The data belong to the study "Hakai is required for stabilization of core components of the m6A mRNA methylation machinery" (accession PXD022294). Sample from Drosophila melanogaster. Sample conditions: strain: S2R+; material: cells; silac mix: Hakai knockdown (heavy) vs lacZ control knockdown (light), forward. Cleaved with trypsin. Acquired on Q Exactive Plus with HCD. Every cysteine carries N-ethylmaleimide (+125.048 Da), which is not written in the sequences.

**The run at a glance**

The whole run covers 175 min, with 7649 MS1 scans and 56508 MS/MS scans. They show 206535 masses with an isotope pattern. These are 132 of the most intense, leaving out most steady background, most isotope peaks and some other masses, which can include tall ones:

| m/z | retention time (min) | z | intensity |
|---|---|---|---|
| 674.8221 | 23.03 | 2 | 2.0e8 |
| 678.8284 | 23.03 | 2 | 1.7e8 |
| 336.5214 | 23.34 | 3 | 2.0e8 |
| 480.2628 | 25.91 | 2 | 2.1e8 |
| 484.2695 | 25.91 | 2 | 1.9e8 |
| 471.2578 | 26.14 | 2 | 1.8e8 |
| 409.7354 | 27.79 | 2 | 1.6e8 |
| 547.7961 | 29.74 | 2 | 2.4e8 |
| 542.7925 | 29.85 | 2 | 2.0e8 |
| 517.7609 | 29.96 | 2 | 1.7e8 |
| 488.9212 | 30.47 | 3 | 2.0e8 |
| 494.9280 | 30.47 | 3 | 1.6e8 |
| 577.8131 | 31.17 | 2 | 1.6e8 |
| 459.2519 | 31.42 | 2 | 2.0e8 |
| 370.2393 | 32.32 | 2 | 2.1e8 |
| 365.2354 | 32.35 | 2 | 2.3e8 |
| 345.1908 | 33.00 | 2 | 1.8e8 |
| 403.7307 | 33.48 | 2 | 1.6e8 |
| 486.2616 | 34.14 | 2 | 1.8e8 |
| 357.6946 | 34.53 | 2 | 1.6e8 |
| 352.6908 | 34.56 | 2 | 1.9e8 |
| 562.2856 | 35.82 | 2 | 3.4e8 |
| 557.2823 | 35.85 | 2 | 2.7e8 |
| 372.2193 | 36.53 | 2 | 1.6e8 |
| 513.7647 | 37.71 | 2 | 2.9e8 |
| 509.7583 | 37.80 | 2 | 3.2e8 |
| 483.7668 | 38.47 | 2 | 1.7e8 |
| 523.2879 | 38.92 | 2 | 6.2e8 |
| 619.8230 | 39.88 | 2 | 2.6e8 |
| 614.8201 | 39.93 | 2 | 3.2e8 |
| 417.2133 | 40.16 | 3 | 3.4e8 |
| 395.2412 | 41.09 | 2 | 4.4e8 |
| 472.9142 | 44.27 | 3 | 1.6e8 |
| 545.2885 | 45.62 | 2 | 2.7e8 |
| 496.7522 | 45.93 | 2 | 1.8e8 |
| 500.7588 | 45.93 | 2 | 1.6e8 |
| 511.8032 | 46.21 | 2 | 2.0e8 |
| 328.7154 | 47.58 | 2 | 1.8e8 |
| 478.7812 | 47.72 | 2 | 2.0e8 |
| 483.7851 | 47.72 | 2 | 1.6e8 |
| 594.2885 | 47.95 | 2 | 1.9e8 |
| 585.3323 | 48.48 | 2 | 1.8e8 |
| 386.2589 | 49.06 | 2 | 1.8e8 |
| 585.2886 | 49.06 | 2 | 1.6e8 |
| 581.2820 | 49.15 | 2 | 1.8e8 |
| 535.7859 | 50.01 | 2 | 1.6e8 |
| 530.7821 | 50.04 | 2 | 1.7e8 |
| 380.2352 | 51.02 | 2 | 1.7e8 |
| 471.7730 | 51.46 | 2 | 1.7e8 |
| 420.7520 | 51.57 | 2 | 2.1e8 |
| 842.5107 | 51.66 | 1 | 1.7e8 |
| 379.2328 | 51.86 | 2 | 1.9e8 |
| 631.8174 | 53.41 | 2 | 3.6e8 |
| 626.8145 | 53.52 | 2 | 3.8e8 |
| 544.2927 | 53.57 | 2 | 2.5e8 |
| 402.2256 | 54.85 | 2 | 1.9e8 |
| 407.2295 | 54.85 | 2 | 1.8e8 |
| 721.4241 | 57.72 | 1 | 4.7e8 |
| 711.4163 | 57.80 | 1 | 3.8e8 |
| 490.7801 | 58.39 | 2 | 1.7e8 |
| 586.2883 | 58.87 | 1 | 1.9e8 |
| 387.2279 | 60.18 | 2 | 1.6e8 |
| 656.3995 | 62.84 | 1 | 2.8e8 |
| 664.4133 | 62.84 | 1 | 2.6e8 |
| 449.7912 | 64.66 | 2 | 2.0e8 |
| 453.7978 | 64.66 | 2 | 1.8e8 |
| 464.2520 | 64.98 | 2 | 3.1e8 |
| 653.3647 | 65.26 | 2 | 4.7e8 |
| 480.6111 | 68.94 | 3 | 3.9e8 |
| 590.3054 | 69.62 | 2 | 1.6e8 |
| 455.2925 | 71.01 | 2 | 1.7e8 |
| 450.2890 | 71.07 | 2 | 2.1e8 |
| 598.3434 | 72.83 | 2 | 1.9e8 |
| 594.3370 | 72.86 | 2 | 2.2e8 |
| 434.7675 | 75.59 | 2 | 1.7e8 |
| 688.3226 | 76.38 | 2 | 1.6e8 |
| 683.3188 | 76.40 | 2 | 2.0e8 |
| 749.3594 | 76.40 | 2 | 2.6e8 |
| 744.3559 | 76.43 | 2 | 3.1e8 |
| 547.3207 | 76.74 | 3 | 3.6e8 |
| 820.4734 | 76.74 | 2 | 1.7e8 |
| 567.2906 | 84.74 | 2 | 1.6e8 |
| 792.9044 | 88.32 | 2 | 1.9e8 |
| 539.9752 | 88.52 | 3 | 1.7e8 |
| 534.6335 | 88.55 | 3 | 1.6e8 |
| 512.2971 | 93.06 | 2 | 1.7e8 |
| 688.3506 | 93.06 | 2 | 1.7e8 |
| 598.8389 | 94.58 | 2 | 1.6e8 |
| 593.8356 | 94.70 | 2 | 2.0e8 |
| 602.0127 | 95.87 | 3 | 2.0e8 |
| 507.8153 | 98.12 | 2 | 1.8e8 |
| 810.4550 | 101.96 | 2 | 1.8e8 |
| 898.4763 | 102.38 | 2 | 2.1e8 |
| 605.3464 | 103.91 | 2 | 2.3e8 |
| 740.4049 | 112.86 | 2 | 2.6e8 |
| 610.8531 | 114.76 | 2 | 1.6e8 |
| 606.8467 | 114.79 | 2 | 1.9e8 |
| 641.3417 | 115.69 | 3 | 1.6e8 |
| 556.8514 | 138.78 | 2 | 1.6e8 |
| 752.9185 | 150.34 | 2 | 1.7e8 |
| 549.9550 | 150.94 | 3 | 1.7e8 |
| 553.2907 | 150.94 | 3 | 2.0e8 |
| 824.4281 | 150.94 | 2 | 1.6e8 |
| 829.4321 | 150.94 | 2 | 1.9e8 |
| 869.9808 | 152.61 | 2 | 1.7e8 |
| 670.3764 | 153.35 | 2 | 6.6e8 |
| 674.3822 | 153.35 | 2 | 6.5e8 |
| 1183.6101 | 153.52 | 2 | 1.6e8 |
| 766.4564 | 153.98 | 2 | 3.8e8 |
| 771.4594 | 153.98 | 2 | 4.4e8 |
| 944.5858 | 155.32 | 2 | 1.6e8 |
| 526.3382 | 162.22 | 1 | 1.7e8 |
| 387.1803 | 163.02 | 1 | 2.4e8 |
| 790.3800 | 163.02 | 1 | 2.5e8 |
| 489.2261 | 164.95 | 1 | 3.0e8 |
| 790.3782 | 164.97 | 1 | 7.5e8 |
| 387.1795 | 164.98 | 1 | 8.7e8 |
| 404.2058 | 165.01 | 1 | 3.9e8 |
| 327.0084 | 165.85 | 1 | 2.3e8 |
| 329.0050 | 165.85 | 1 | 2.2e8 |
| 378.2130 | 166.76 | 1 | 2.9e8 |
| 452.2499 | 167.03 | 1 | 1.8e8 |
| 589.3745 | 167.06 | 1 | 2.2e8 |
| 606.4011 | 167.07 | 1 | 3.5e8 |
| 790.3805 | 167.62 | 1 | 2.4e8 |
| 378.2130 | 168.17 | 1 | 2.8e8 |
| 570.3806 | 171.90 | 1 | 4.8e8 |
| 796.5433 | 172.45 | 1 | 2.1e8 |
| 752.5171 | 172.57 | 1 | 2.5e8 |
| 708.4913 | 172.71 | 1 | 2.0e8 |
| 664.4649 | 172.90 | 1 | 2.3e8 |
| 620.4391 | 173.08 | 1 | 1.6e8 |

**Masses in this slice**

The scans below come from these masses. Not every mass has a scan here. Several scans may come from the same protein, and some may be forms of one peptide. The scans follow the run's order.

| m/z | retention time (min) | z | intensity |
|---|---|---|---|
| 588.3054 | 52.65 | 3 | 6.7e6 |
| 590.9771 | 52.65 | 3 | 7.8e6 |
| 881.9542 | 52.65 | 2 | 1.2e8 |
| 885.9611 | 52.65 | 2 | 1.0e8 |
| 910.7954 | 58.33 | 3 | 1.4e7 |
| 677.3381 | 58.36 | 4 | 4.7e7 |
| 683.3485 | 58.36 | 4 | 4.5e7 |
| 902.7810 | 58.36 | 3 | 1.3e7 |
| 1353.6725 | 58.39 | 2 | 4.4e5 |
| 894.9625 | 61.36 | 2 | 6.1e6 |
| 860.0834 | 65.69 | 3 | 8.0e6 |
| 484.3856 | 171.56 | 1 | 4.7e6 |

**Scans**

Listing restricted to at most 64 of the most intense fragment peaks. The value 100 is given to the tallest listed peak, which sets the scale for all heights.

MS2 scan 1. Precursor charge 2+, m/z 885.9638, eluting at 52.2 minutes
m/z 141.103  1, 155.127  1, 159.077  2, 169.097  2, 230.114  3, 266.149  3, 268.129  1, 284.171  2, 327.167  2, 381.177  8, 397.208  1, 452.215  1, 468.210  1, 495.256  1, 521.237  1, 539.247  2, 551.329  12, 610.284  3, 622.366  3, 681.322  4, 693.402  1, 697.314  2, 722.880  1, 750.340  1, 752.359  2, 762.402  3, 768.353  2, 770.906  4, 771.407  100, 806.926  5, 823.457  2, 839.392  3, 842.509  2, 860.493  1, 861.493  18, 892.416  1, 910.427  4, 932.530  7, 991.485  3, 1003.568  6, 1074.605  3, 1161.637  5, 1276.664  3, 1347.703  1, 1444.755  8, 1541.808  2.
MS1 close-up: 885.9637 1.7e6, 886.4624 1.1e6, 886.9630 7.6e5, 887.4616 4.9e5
Proposed sequence: SAAPPADSAAAPAAAPAVEK[Label:13C(6)15N(2)]
ID confidence: 99%
Identified fragments: 155.127 y1, 284.171 y2, 551.329 y5, 622.366 y6, 693.402 y7, 861.493 y9, 932.530 y10, 1003.568 y11, 1074.605 y12, 1161.637 y13, 1276.664 y14, 1347.703 y15, 1444.755 y16, 722.880 y16^2+, 1541.808 y17, 771.407 y17^2+, 806.926 y18^2+, 159.077 b2, 230.114 b3, 327.167 b4, 495.256 b6, 610.284 b7, 697.314 b8, 768.353 b9, 839.392 b10, 910.427 b11, 762.402 y17-18^2+, 750.340 b9-18, 892.416 b11-18, 141.103 int. AP-28, 169.097 int. AP, 266.149 int. APP, 381.177 int. PPAD, 397.208 int. PAVE, 468.210 int. PPADS, 539.247 int. PPADSA

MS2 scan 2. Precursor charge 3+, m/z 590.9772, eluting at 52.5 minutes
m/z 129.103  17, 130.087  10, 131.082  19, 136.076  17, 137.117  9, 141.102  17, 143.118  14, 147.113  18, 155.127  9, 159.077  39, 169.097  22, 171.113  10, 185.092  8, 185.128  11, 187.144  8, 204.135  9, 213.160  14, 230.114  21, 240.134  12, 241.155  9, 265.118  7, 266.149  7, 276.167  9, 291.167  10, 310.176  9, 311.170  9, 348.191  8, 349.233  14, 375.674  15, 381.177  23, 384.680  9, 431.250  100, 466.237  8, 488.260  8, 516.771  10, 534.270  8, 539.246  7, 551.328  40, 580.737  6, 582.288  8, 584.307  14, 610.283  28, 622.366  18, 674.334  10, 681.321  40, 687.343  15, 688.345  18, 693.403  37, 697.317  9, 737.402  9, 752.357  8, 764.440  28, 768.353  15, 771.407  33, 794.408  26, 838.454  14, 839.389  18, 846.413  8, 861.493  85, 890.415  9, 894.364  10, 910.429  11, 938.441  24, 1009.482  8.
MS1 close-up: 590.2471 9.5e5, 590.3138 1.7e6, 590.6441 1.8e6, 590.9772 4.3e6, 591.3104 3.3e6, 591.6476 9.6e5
The same neutral mass as scan 1, in a different charge state and at about the same time. The peaks in common include that scan's b10, b11, y1, y5, y6, y7, y9 and y17^2+.
Proposed sequence: SAAPPADSAAAPAAAPAVEK[Label:13C(6)15N(2)]
ID confidence: 99%
Identified fragments: 155.127 y1, 551.328 y5, 276.167 y5^2+, 622.366 y6, 693.403 y7, 764.440 y8, 861.493 y9, 431.250 y9^2+, 771.407 y17^2+, 159.077 b2, 230.114 b3, 610.283 b7, 697.317 b8, 768.353 b9, 839.389 b10, 910.429 b11, 137.117 y1-18, 131.082 a2, 582.288 a7, 141.102 int. AP-28, 143.118 int. AV-28, 169.097 int. AP, 171.113 int. AV, 240.134 int. AAP, 266.149 int. APP, 311.170 int. AAAP, 381.177 int. PPAD, 539.246 int. PPADSA

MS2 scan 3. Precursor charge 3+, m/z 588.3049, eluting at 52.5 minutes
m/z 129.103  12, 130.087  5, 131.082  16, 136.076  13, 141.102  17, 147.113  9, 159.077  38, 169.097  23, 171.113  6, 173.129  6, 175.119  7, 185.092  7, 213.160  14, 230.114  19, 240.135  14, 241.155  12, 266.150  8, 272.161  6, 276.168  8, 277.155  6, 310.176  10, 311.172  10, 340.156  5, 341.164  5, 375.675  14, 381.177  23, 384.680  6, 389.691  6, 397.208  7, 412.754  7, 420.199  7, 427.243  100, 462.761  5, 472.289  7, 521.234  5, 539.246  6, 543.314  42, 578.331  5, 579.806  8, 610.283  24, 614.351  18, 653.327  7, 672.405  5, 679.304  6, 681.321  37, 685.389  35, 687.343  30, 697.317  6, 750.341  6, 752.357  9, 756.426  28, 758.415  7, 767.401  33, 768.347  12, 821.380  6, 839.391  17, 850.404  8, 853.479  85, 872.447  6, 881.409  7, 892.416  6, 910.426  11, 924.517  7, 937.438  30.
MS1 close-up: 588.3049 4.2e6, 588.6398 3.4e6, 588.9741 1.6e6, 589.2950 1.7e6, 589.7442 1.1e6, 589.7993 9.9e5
Relative to scan 2, the neutral mass is about 8.02 Da lighter. Recurring here: scan 2's b2, b3, b7, b8, b9, b10 and b11. Moved by the same mass, divided by the ion's charge: scan 2's y1 to 147.113, y5 to 543.314, y5^2+ to 272.161, y6 to 614.351, y7 to 685.389.
Proposed sequence: SAAPPADSAAAPAAAPAVEK
ID confidence: 99%
Identified fragments: 147.113 y1, 543.314 y5, 272.161 y5^2+, 614.351 y6, 685.389 y7, 756.426 y8, 853.479 y9, 427.243 y9^2+, 924.517 y10, 462.761 y10^2+, 767.401 y17^2+, 159.077 b2, 230.114 b3, 610.283 b7, 697.317 b8, 768.347 b9, 839.391 b10, 910.426 b11, 129.103 y1-18, 130.087 y1-17, 679.304 b8-18, 750.341 b9-18, 821.380 b10-18, 892.416 b11-18, 131.082 a2, 141.102 int. AP-28, 169.097 int. AP, 171.113 int. AV, 240.135 int. AAP, 266.150 int. APP, 311.172 int. AAAP, 381.177 int. PPAD, 397.208 int. PAVE, 539.246 int. PPADSA

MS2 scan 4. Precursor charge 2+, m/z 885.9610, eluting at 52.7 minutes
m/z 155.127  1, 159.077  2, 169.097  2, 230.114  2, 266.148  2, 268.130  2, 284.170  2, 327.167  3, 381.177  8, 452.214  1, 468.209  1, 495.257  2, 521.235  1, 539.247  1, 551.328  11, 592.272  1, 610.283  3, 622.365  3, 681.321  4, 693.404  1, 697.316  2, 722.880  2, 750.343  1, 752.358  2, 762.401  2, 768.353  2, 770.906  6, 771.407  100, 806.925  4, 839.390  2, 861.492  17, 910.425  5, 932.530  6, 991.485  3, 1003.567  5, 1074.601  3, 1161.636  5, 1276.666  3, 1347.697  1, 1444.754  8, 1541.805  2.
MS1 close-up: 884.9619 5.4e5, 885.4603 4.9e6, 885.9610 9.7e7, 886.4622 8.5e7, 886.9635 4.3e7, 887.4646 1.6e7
Same neutral mass as scan 2, at another charge and at about the same time. Shared peaks include that scan's b10, b11, y1, y5, y6, y7, y9 and y17^2+.
Proposed sequence: SAAPPADSAAAPAAAPAVEK[Label:13C(6)15N(2)]
ID confidence: 99%
Identified fragments: 155.127 y1, 284.170 y2, 551.328 y5, 622.365 y6, 693.404 y7, 861.492 y9, 932.530 y10, 1003.567 y11, 1074.601 y12, 1161.636 y13, 1276.666 y14, 1347.697 y15, 1444.754 y16, 722.880 y16^2+, 1541.805 y17, 771.407 y17^2+, 806.925 y18^2+, 159.077 b2, 230.114 b3, 327.167 b4, 495.257 b6, 610.283 b7, 697.316 b8, 768.353 b9, 839.390 b10, 910.425 b11, 762.401 y17-18^2+, 592.272 b7-18, 750.343 b9-18, 169.097 int. AP, 266.148 int. APP, 381.177 int. PPAD, 468.209 int. PPADS, 539.247 int. PPADSA

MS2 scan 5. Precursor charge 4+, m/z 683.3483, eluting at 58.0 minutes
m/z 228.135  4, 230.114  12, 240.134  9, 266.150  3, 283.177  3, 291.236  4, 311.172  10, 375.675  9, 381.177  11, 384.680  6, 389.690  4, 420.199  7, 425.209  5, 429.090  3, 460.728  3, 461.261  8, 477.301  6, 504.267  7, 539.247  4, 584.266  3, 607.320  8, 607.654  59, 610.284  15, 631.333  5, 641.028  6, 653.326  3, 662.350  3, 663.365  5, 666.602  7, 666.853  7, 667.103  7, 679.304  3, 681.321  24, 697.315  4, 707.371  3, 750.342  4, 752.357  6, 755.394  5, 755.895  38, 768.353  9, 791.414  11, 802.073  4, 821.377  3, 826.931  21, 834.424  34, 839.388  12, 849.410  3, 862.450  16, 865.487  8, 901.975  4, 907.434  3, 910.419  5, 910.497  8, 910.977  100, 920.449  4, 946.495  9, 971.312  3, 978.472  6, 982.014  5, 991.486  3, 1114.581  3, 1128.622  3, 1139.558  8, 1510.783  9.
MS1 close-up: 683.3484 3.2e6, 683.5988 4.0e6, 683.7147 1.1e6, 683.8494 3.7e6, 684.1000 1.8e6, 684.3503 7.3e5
Compared with scan 1, this peptide measures about 959.45 Da heavier. The peaks in common include scan 1's b3, b7, b8, b9, b10 and b11. Shifted by that mass: scan 1's y1 to 1114.581 (y10 here), y5 to 1510.783 (y14 here).
Proposed sequence: SAAPPADSAAAPAAAPAVEK[Label:13C(6)15N(2)]AEDADGEK[Label:13C(6)15N(2)]K[Label:13C(6)15N(2)]
ID confidence: 99%
Identified fragments: 291.236 y2, 477.301 y4, 663.365 y6, 907.434 y8, 978.472 y9, 1114.581 y10, 707.371 y13^2+, 1510.783 y14, 755.895 y14^2+, 504.267 y14^3+, 791.414 y15^2+, 826.931 y16^2+, 862.450 y17^2+, 910.977 y18^2+, 607.654 y18^3+, 946.495 y19^2+, 631.333 y19^3+, 982.014 y20^2+, 802.073 y25^3+, 834.424 y26^3+, 230.114 b3, 610.284 b7, 697.315 b8, 768.353 b9, 839.388 b10, 910.419 b11, 901.975 y18-18^2+, 679.304 b8-18, 750.342 b9-18, 821.377 b10-18, 240.134 int. AAP, 266.150 int. APP, 311.172 int. AAAP, 381.177 int. PPAD, 539.247 int. PPADSA

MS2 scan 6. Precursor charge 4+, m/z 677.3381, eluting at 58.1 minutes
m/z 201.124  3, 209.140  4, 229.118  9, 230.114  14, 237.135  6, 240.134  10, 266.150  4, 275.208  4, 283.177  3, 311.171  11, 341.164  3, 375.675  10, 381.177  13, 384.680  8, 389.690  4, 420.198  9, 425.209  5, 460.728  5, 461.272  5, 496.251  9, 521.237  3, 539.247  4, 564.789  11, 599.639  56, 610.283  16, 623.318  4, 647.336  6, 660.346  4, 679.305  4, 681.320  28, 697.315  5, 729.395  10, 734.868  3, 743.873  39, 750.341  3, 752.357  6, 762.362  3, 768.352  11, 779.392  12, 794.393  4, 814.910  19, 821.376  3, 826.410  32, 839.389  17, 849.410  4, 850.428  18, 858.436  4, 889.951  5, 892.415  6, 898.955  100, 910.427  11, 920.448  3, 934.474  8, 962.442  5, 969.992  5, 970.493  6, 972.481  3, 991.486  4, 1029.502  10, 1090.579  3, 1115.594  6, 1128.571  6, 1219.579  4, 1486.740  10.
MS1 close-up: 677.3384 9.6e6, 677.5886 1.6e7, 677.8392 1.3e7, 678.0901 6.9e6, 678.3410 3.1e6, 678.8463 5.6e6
Against scan 5, this peptide measures about 24.04 Da lighter. The peaks in common include that scan's b3, b7, b8, b9, b10 and b11. Moved by the same mass, divided by the ion's charge: that scan's y14 to 1486.740, y14^2+ to 743.873, y14^3+ to 496.251, y15^2+ to 779.392, y16^2+ to 814.910.
Proposed sequence: SAAPPADSAAAPAAAPAVEKAEDADGEKK
ID confidence: 98%
Identified fragments: 275.208 y2, 461.272 y4, 647.336 y6, 762.362 y7, 962.442 y9, 1219.579 y11, 1486.740 y14, 743.873 y14^2+, 496.251 y14^3+, 779.392 y15^2+, 814.910 y16^2+, 850.428 y17^2+, 898.955 y18^2+, 599.639 y18^3+, 934.474 y19^2+, 623.318 y19^3+, 969.992 y20^2+, 826.410 y26^3+, 230.114 b3, 610.283 b7, 697.315 b8, 768.352 b9, 839.389 b10, 910.427 b11, 734.868 y14-18^2+, 889.951 y18-18^2+, 679.305 b8-18, 750.341 b9-18, 821.376 b10-18, 892.415 b11-18, 201.124 int. VE-28, 229.118 int. VE, 240.134 int. AAP, 266.150 int. APP, 311.171 int. AAAP, 381.177 int. PPAD, 539.247 int. PPADSA, 970.493 y20^2+ isotope

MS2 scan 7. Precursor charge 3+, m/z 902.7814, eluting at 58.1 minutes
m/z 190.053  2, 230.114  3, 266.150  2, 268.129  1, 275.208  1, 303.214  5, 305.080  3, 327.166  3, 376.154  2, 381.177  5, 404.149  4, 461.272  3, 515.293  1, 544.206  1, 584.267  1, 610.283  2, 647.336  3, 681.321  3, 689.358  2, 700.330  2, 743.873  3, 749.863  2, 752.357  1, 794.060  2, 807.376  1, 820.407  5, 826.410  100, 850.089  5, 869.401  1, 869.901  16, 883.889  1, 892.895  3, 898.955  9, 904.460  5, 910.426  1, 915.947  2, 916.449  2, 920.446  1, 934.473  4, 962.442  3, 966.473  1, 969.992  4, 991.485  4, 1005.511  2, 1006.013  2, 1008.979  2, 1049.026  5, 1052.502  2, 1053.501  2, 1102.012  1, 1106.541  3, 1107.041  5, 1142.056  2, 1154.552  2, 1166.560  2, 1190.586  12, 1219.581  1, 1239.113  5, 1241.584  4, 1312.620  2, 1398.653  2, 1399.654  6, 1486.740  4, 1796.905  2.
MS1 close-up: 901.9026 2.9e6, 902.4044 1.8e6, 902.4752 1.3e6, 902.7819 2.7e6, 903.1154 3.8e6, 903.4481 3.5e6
The same neutral mass as scan 6, at another charge and at about the same time. Recurring here: that scan's y9, y11, y14, y14^2+, y18^2+, y19^2+, y20^2+ and y26^3+.
Proposed sequence: SAAPPADSAAAPAAAPAVEKAEDADGEKK
ID confidence: 99%
Identified fragments: 275.208 y2, 461.272 y4, 647.336 y6, 962.442 y9, 1219.581 y11, 1486.740 y14, 743.873 y14^2+, 1796.905 y18, 898.955 y18^2+, 934.473 y19^2+, 969.992 y20^2+, 1005.511 y21^2+, 1049.026 y22^2+, 1106.541 y23^2+, 1142.056 y24^2+, 1190.586 y25^2+, 1239.113 y26^2+, 826.410 y26^3+, 850.089 y27^3+, 230.114 b3, 327.166 b4, 610.283 b7, 910.426 b11, 266.150 int. APP, 381.177 int. PPAD, 1006.013 y21^2+ isotope, 1107.041 y23^2+ isotope

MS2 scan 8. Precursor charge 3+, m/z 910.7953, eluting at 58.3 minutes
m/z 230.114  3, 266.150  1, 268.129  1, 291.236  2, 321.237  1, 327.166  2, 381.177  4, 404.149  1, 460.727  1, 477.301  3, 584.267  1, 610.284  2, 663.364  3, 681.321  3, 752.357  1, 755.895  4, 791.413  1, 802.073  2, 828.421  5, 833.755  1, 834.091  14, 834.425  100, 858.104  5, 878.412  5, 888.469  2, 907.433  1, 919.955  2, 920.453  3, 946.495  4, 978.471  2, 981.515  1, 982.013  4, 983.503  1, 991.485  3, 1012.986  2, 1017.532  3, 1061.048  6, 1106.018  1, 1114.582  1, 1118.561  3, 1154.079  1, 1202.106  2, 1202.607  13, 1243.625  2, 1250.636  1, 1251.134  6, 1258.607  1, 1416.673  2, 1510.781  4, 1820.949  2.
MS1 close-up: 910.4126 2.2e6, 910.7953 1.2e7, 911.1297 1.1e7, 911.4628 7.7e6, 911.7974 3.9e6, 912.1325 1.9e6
Same neutral mass as scan 5, in a different charge state and at about the same time. Shared peaks include scan 5's y9, y10, y14, y14^2+, y15^2+, y19^2+, y20^2+ and y26^3+.
Proposed sequence: SAAPPADSAAAPAAAPAVEK[Label:13C(6)15N(2)]AEDADGEK[Label:13C(6)15N(2)]K[Label:13C(6)15N(2)]
ID confidence: 99%
Identified fragments: 291.236 y2, 477.301 y4, 663.364 y6, 907.433 y8, 978.471 y9, 1114.582 y10, 1243.625 y11, 1510.781 y14, 755.895 y14^2+, 791.413 y15^2+, 1820.949 y18, 946.495 y19^2+, 982.013 y20^2+, 1017.532 y21^2+, 1061.048 y22^2+, 1118.561 y23^2+, 1154.079 y24^2+, 1202.607 y25^2+, 1251.134 y26^2+, 834.425 y26^3+, 858.104 y27^3+, 230.114 b3, 327.166 b4, 610.284 b7, 266.150 int. APP, 381.177 int. PPAD

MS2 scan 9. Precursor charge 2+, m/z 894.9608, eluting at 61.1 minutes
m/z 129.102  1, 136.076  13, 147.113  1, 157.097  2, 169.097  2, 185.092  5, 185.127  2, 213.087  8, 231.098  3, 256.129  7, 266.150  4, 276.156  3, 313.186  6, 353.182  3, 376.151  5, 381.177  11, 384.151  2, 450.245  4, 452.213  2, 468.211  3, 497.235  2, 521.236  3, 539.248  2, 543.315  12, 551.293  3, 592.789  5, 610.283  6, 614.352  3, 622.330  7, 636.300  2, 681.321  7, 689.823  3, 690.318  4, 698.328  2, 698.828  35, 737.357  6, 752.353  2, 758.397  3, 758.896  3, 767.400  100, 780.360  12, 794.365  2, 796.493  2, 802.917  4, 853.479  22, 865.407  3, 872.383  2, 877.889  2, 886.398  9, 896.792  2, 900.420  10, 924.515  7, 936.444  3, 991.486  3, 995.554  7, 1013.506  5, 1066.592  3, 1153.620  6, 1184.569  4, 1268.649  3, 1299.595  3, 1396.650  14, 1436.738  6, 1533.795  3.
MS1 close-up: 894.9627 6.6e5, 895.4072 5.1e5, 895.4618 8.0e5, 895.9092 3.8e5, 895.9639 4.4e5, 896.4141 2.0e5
Against scan 3, this peptide measures about 26.01 Da heavier. Shared peaks include that scan's y1, y5, y6, y9, y10 and y17^2+. Shifted by that mass: that scan's b2 to 185.092, b3 to 256.129, b7 to 636.300, b9 to 794.365, b10 to 865.407.
Proposed sequence: [Delta:H(2)C(2)]-SAAPPADSAAAPAAAPAVEK
ID confidence: 85%
Identified fragments: 147.113 y1, 276.156 y2, 543.315 y5, 614.352 y6, 853.479 y9, 924.515 y10, 995.554 y11, 1066.592 y12, 1153.620 y13, 1268.649 y14, 1436.738 y16, 1533.795 y17, 767.400 y17^2+, 802.917 y18^2+, 185.092 b2, 256.129 b3, 353.182 b4, 636.300 b7, 794.365 b9, 865.407 b10, 936.444 b11, 129.102 y1-18, 758.397 y17-18^2+, 157.097 a2, 169.097 int. AP, 266.150 int. APP, 381.177 int. PPAD, 468.211 int. PPADS, 539.248 int. PPADSA, 758.896 y17-18^2+ isotope

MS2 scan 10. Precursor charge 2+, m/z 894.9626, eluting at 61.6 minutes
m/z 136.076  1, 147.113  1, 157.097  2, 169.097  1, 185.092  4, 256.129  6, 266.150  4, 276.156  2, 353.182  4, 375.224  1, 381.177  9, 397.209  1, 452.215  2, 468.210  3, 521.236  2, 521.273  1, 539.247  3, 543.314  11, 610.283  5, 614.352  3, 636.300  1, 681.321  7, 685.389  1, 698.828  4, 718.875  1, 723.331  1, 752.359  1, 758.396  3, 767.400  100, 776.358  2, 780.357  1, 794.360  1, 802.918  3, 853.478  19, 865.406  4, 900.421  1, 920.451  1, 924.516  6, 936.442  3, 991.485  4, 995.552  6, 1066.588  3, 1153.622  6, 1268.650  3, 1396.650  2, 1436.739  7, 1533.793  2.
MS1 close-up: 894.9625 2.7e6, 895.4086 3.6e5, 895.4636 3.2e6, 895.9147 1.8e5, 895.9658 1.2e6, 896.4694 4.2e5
The same precursor as scan 9 and at about the same time. Shared peaks include that scan's y11, y12, y13, y14, y16, y17, y17^2+ and y18^2+.
Proposed sequence: [Delta:H(2)C(2)]-SAAPPADSAAAPAAAPAVEK
ID confidence: 85%
Identified fragments: 147.113 y1, 276.156 y2, 375.224 y3, 543.314 y5, 614.352 y6, 685.389 y7, 853.478 y9, 924.516 y10, 995.552 y11, 1066.588 y12, 1153.622 y13, 1268.650 y14, 1436.739 y16, 718.875 y16^2+, 1533.793 y17, 767.400 y17^2+, 802.918 y18^2+, 185.092 b2, 256.129 b3, 353.182 b4, 521.273 b6, 636.300 b7, 723.331 b8, 865.406 b10, 936.442 b11, 758.396 y17-18^2+, 776.358 b9-18, 157.097 a2, 169.097 int. AP, 266.150 int. APP, 381.177 int. PPAD, 397.209 int. PAVE, 468.210 int. PPADS, 539.247 int. PPADSA

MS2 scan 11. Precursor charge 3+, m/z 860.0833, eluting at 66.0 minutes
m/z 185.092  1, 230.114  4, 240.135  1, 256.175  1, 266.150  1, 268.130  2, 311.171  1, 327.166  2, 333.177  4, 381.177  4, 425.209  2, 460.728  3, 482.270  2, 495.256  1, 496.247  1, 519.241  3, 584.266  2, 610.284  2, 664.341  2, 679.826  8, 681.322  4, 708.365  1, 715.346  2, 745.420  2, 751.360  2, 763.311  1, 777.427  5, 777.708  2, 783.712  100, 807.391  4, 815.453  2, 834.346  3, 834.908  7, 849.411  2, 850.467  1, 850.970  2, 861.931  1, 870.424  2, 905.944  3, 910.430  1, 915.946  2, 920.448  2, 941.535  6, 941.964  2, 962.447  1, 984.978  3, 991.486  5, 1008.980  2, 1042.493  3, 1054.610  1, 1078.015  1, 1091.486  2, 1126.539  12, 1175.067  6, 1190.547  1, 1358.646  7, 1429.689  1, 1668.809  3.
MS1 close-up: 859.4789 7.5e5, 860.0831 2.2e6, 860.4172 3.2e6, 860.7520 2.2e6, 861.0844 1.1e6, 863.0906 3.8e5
Against scan 7, this peptide measures about 128.09 Da lighter. Recurring here: scan 7's b3, b4, b7 and b11. Shifted by that mass: that scan's y4 to 333.177 (y3 here), y6 to 519.241 (y5 here), y9 to 834.346 (y8 here), y11 to 1091.486 (y10 here), y14 to 1358.646 (y13 here).
Proposed sequence: SAAPPADSAAAPAAAPAVEKAEDADGEK
ID confidence: 99%
Identified fragments: 333.177 y3, 519.241 y5, 763.311 y7, 834.346 y8, 962.447 y9, 1091.486 y10, 1190.547 y11, 1358.646 y13, 679.826 y13^2+, 1429.689 y14, 715.346 y14^2+, 1668.809 y17, 834.908 y17^2+, 870.424 y18^2+, 905.944 y19^2+, 984.978 y21^2+, 1042.493 y22^2+, 1078.015 y23^2+, 1126.539 y24^2+, 1175.067 y25^2+, 783.712 y25^3+, 807.391 y26^3+, 230.114 b3, 327.166 b4, 495.256 b6, 610.284 b7, 910.430 b11, 240.135 int. AAP, 266.150 int. APP, 311.171 int. AAAP, 381.177 int. PPAD

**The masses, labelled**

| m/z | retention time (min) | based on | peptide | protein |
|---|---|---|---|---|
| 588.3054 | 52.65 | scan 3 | SAAPPADSAAAPAAAPAVEK | fax |
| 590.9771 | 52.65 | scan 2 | SAAPPADSAAAPAAAPAVEK[Label:13C(6)15N(2)] | fax |
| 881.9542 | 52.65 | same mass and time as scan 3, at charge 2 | SAAPPADSAAAPAAAPAVEK | fax |
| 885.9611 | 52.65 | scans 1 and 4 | SAAPPADSAAAPAAAPAVEK[Label:13C(6)15N(2)] | fax |
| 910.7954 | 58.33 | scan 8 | SAAPPADSAAAPAAAPAVEK[Label:13C(6)15N(2)]AEDADGEK[Label:13C(6)15N(2)]K[Label:13C(6)15N(2)] | fax |
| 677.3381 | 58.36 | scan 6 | SAAPPADSAAAPAAAPAVEKAEDADGEKK | fax |
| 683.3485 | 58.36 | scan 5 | SAAPPADSAAAPAAAPAVEK[Label:13C(6)15N(2)]AEDADGEK[Label:13C(6)15N(2)]K[Label:13C(6)15N(2)] | fax |
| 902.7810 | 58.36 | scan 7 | SAAPPADSAAAPAAAPAVEKAEDADGEKK | fax |
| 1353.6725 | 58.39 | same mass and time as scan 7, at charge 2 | SAAPPADSAAAPAAAPAVEKAEDADGEKK | fax |
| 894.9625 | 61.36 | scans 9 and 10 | [Delta:H(2)C(2)]-SAAPPADSAAAPAAAPAVEK | fax |
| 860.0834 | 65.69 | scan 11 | SAAPPADSAAAPAAAPAVEKAEDADGEK | fax |
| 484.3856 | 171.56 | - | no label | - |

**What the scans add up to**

- Scans 1, 2, 3, 4, 5, 6, 7, 8, 9, 10 and 11: 3 peptides of Failed axon connections (fax, Q95RI5). These scans cover residues 28-56 of its 418 residues.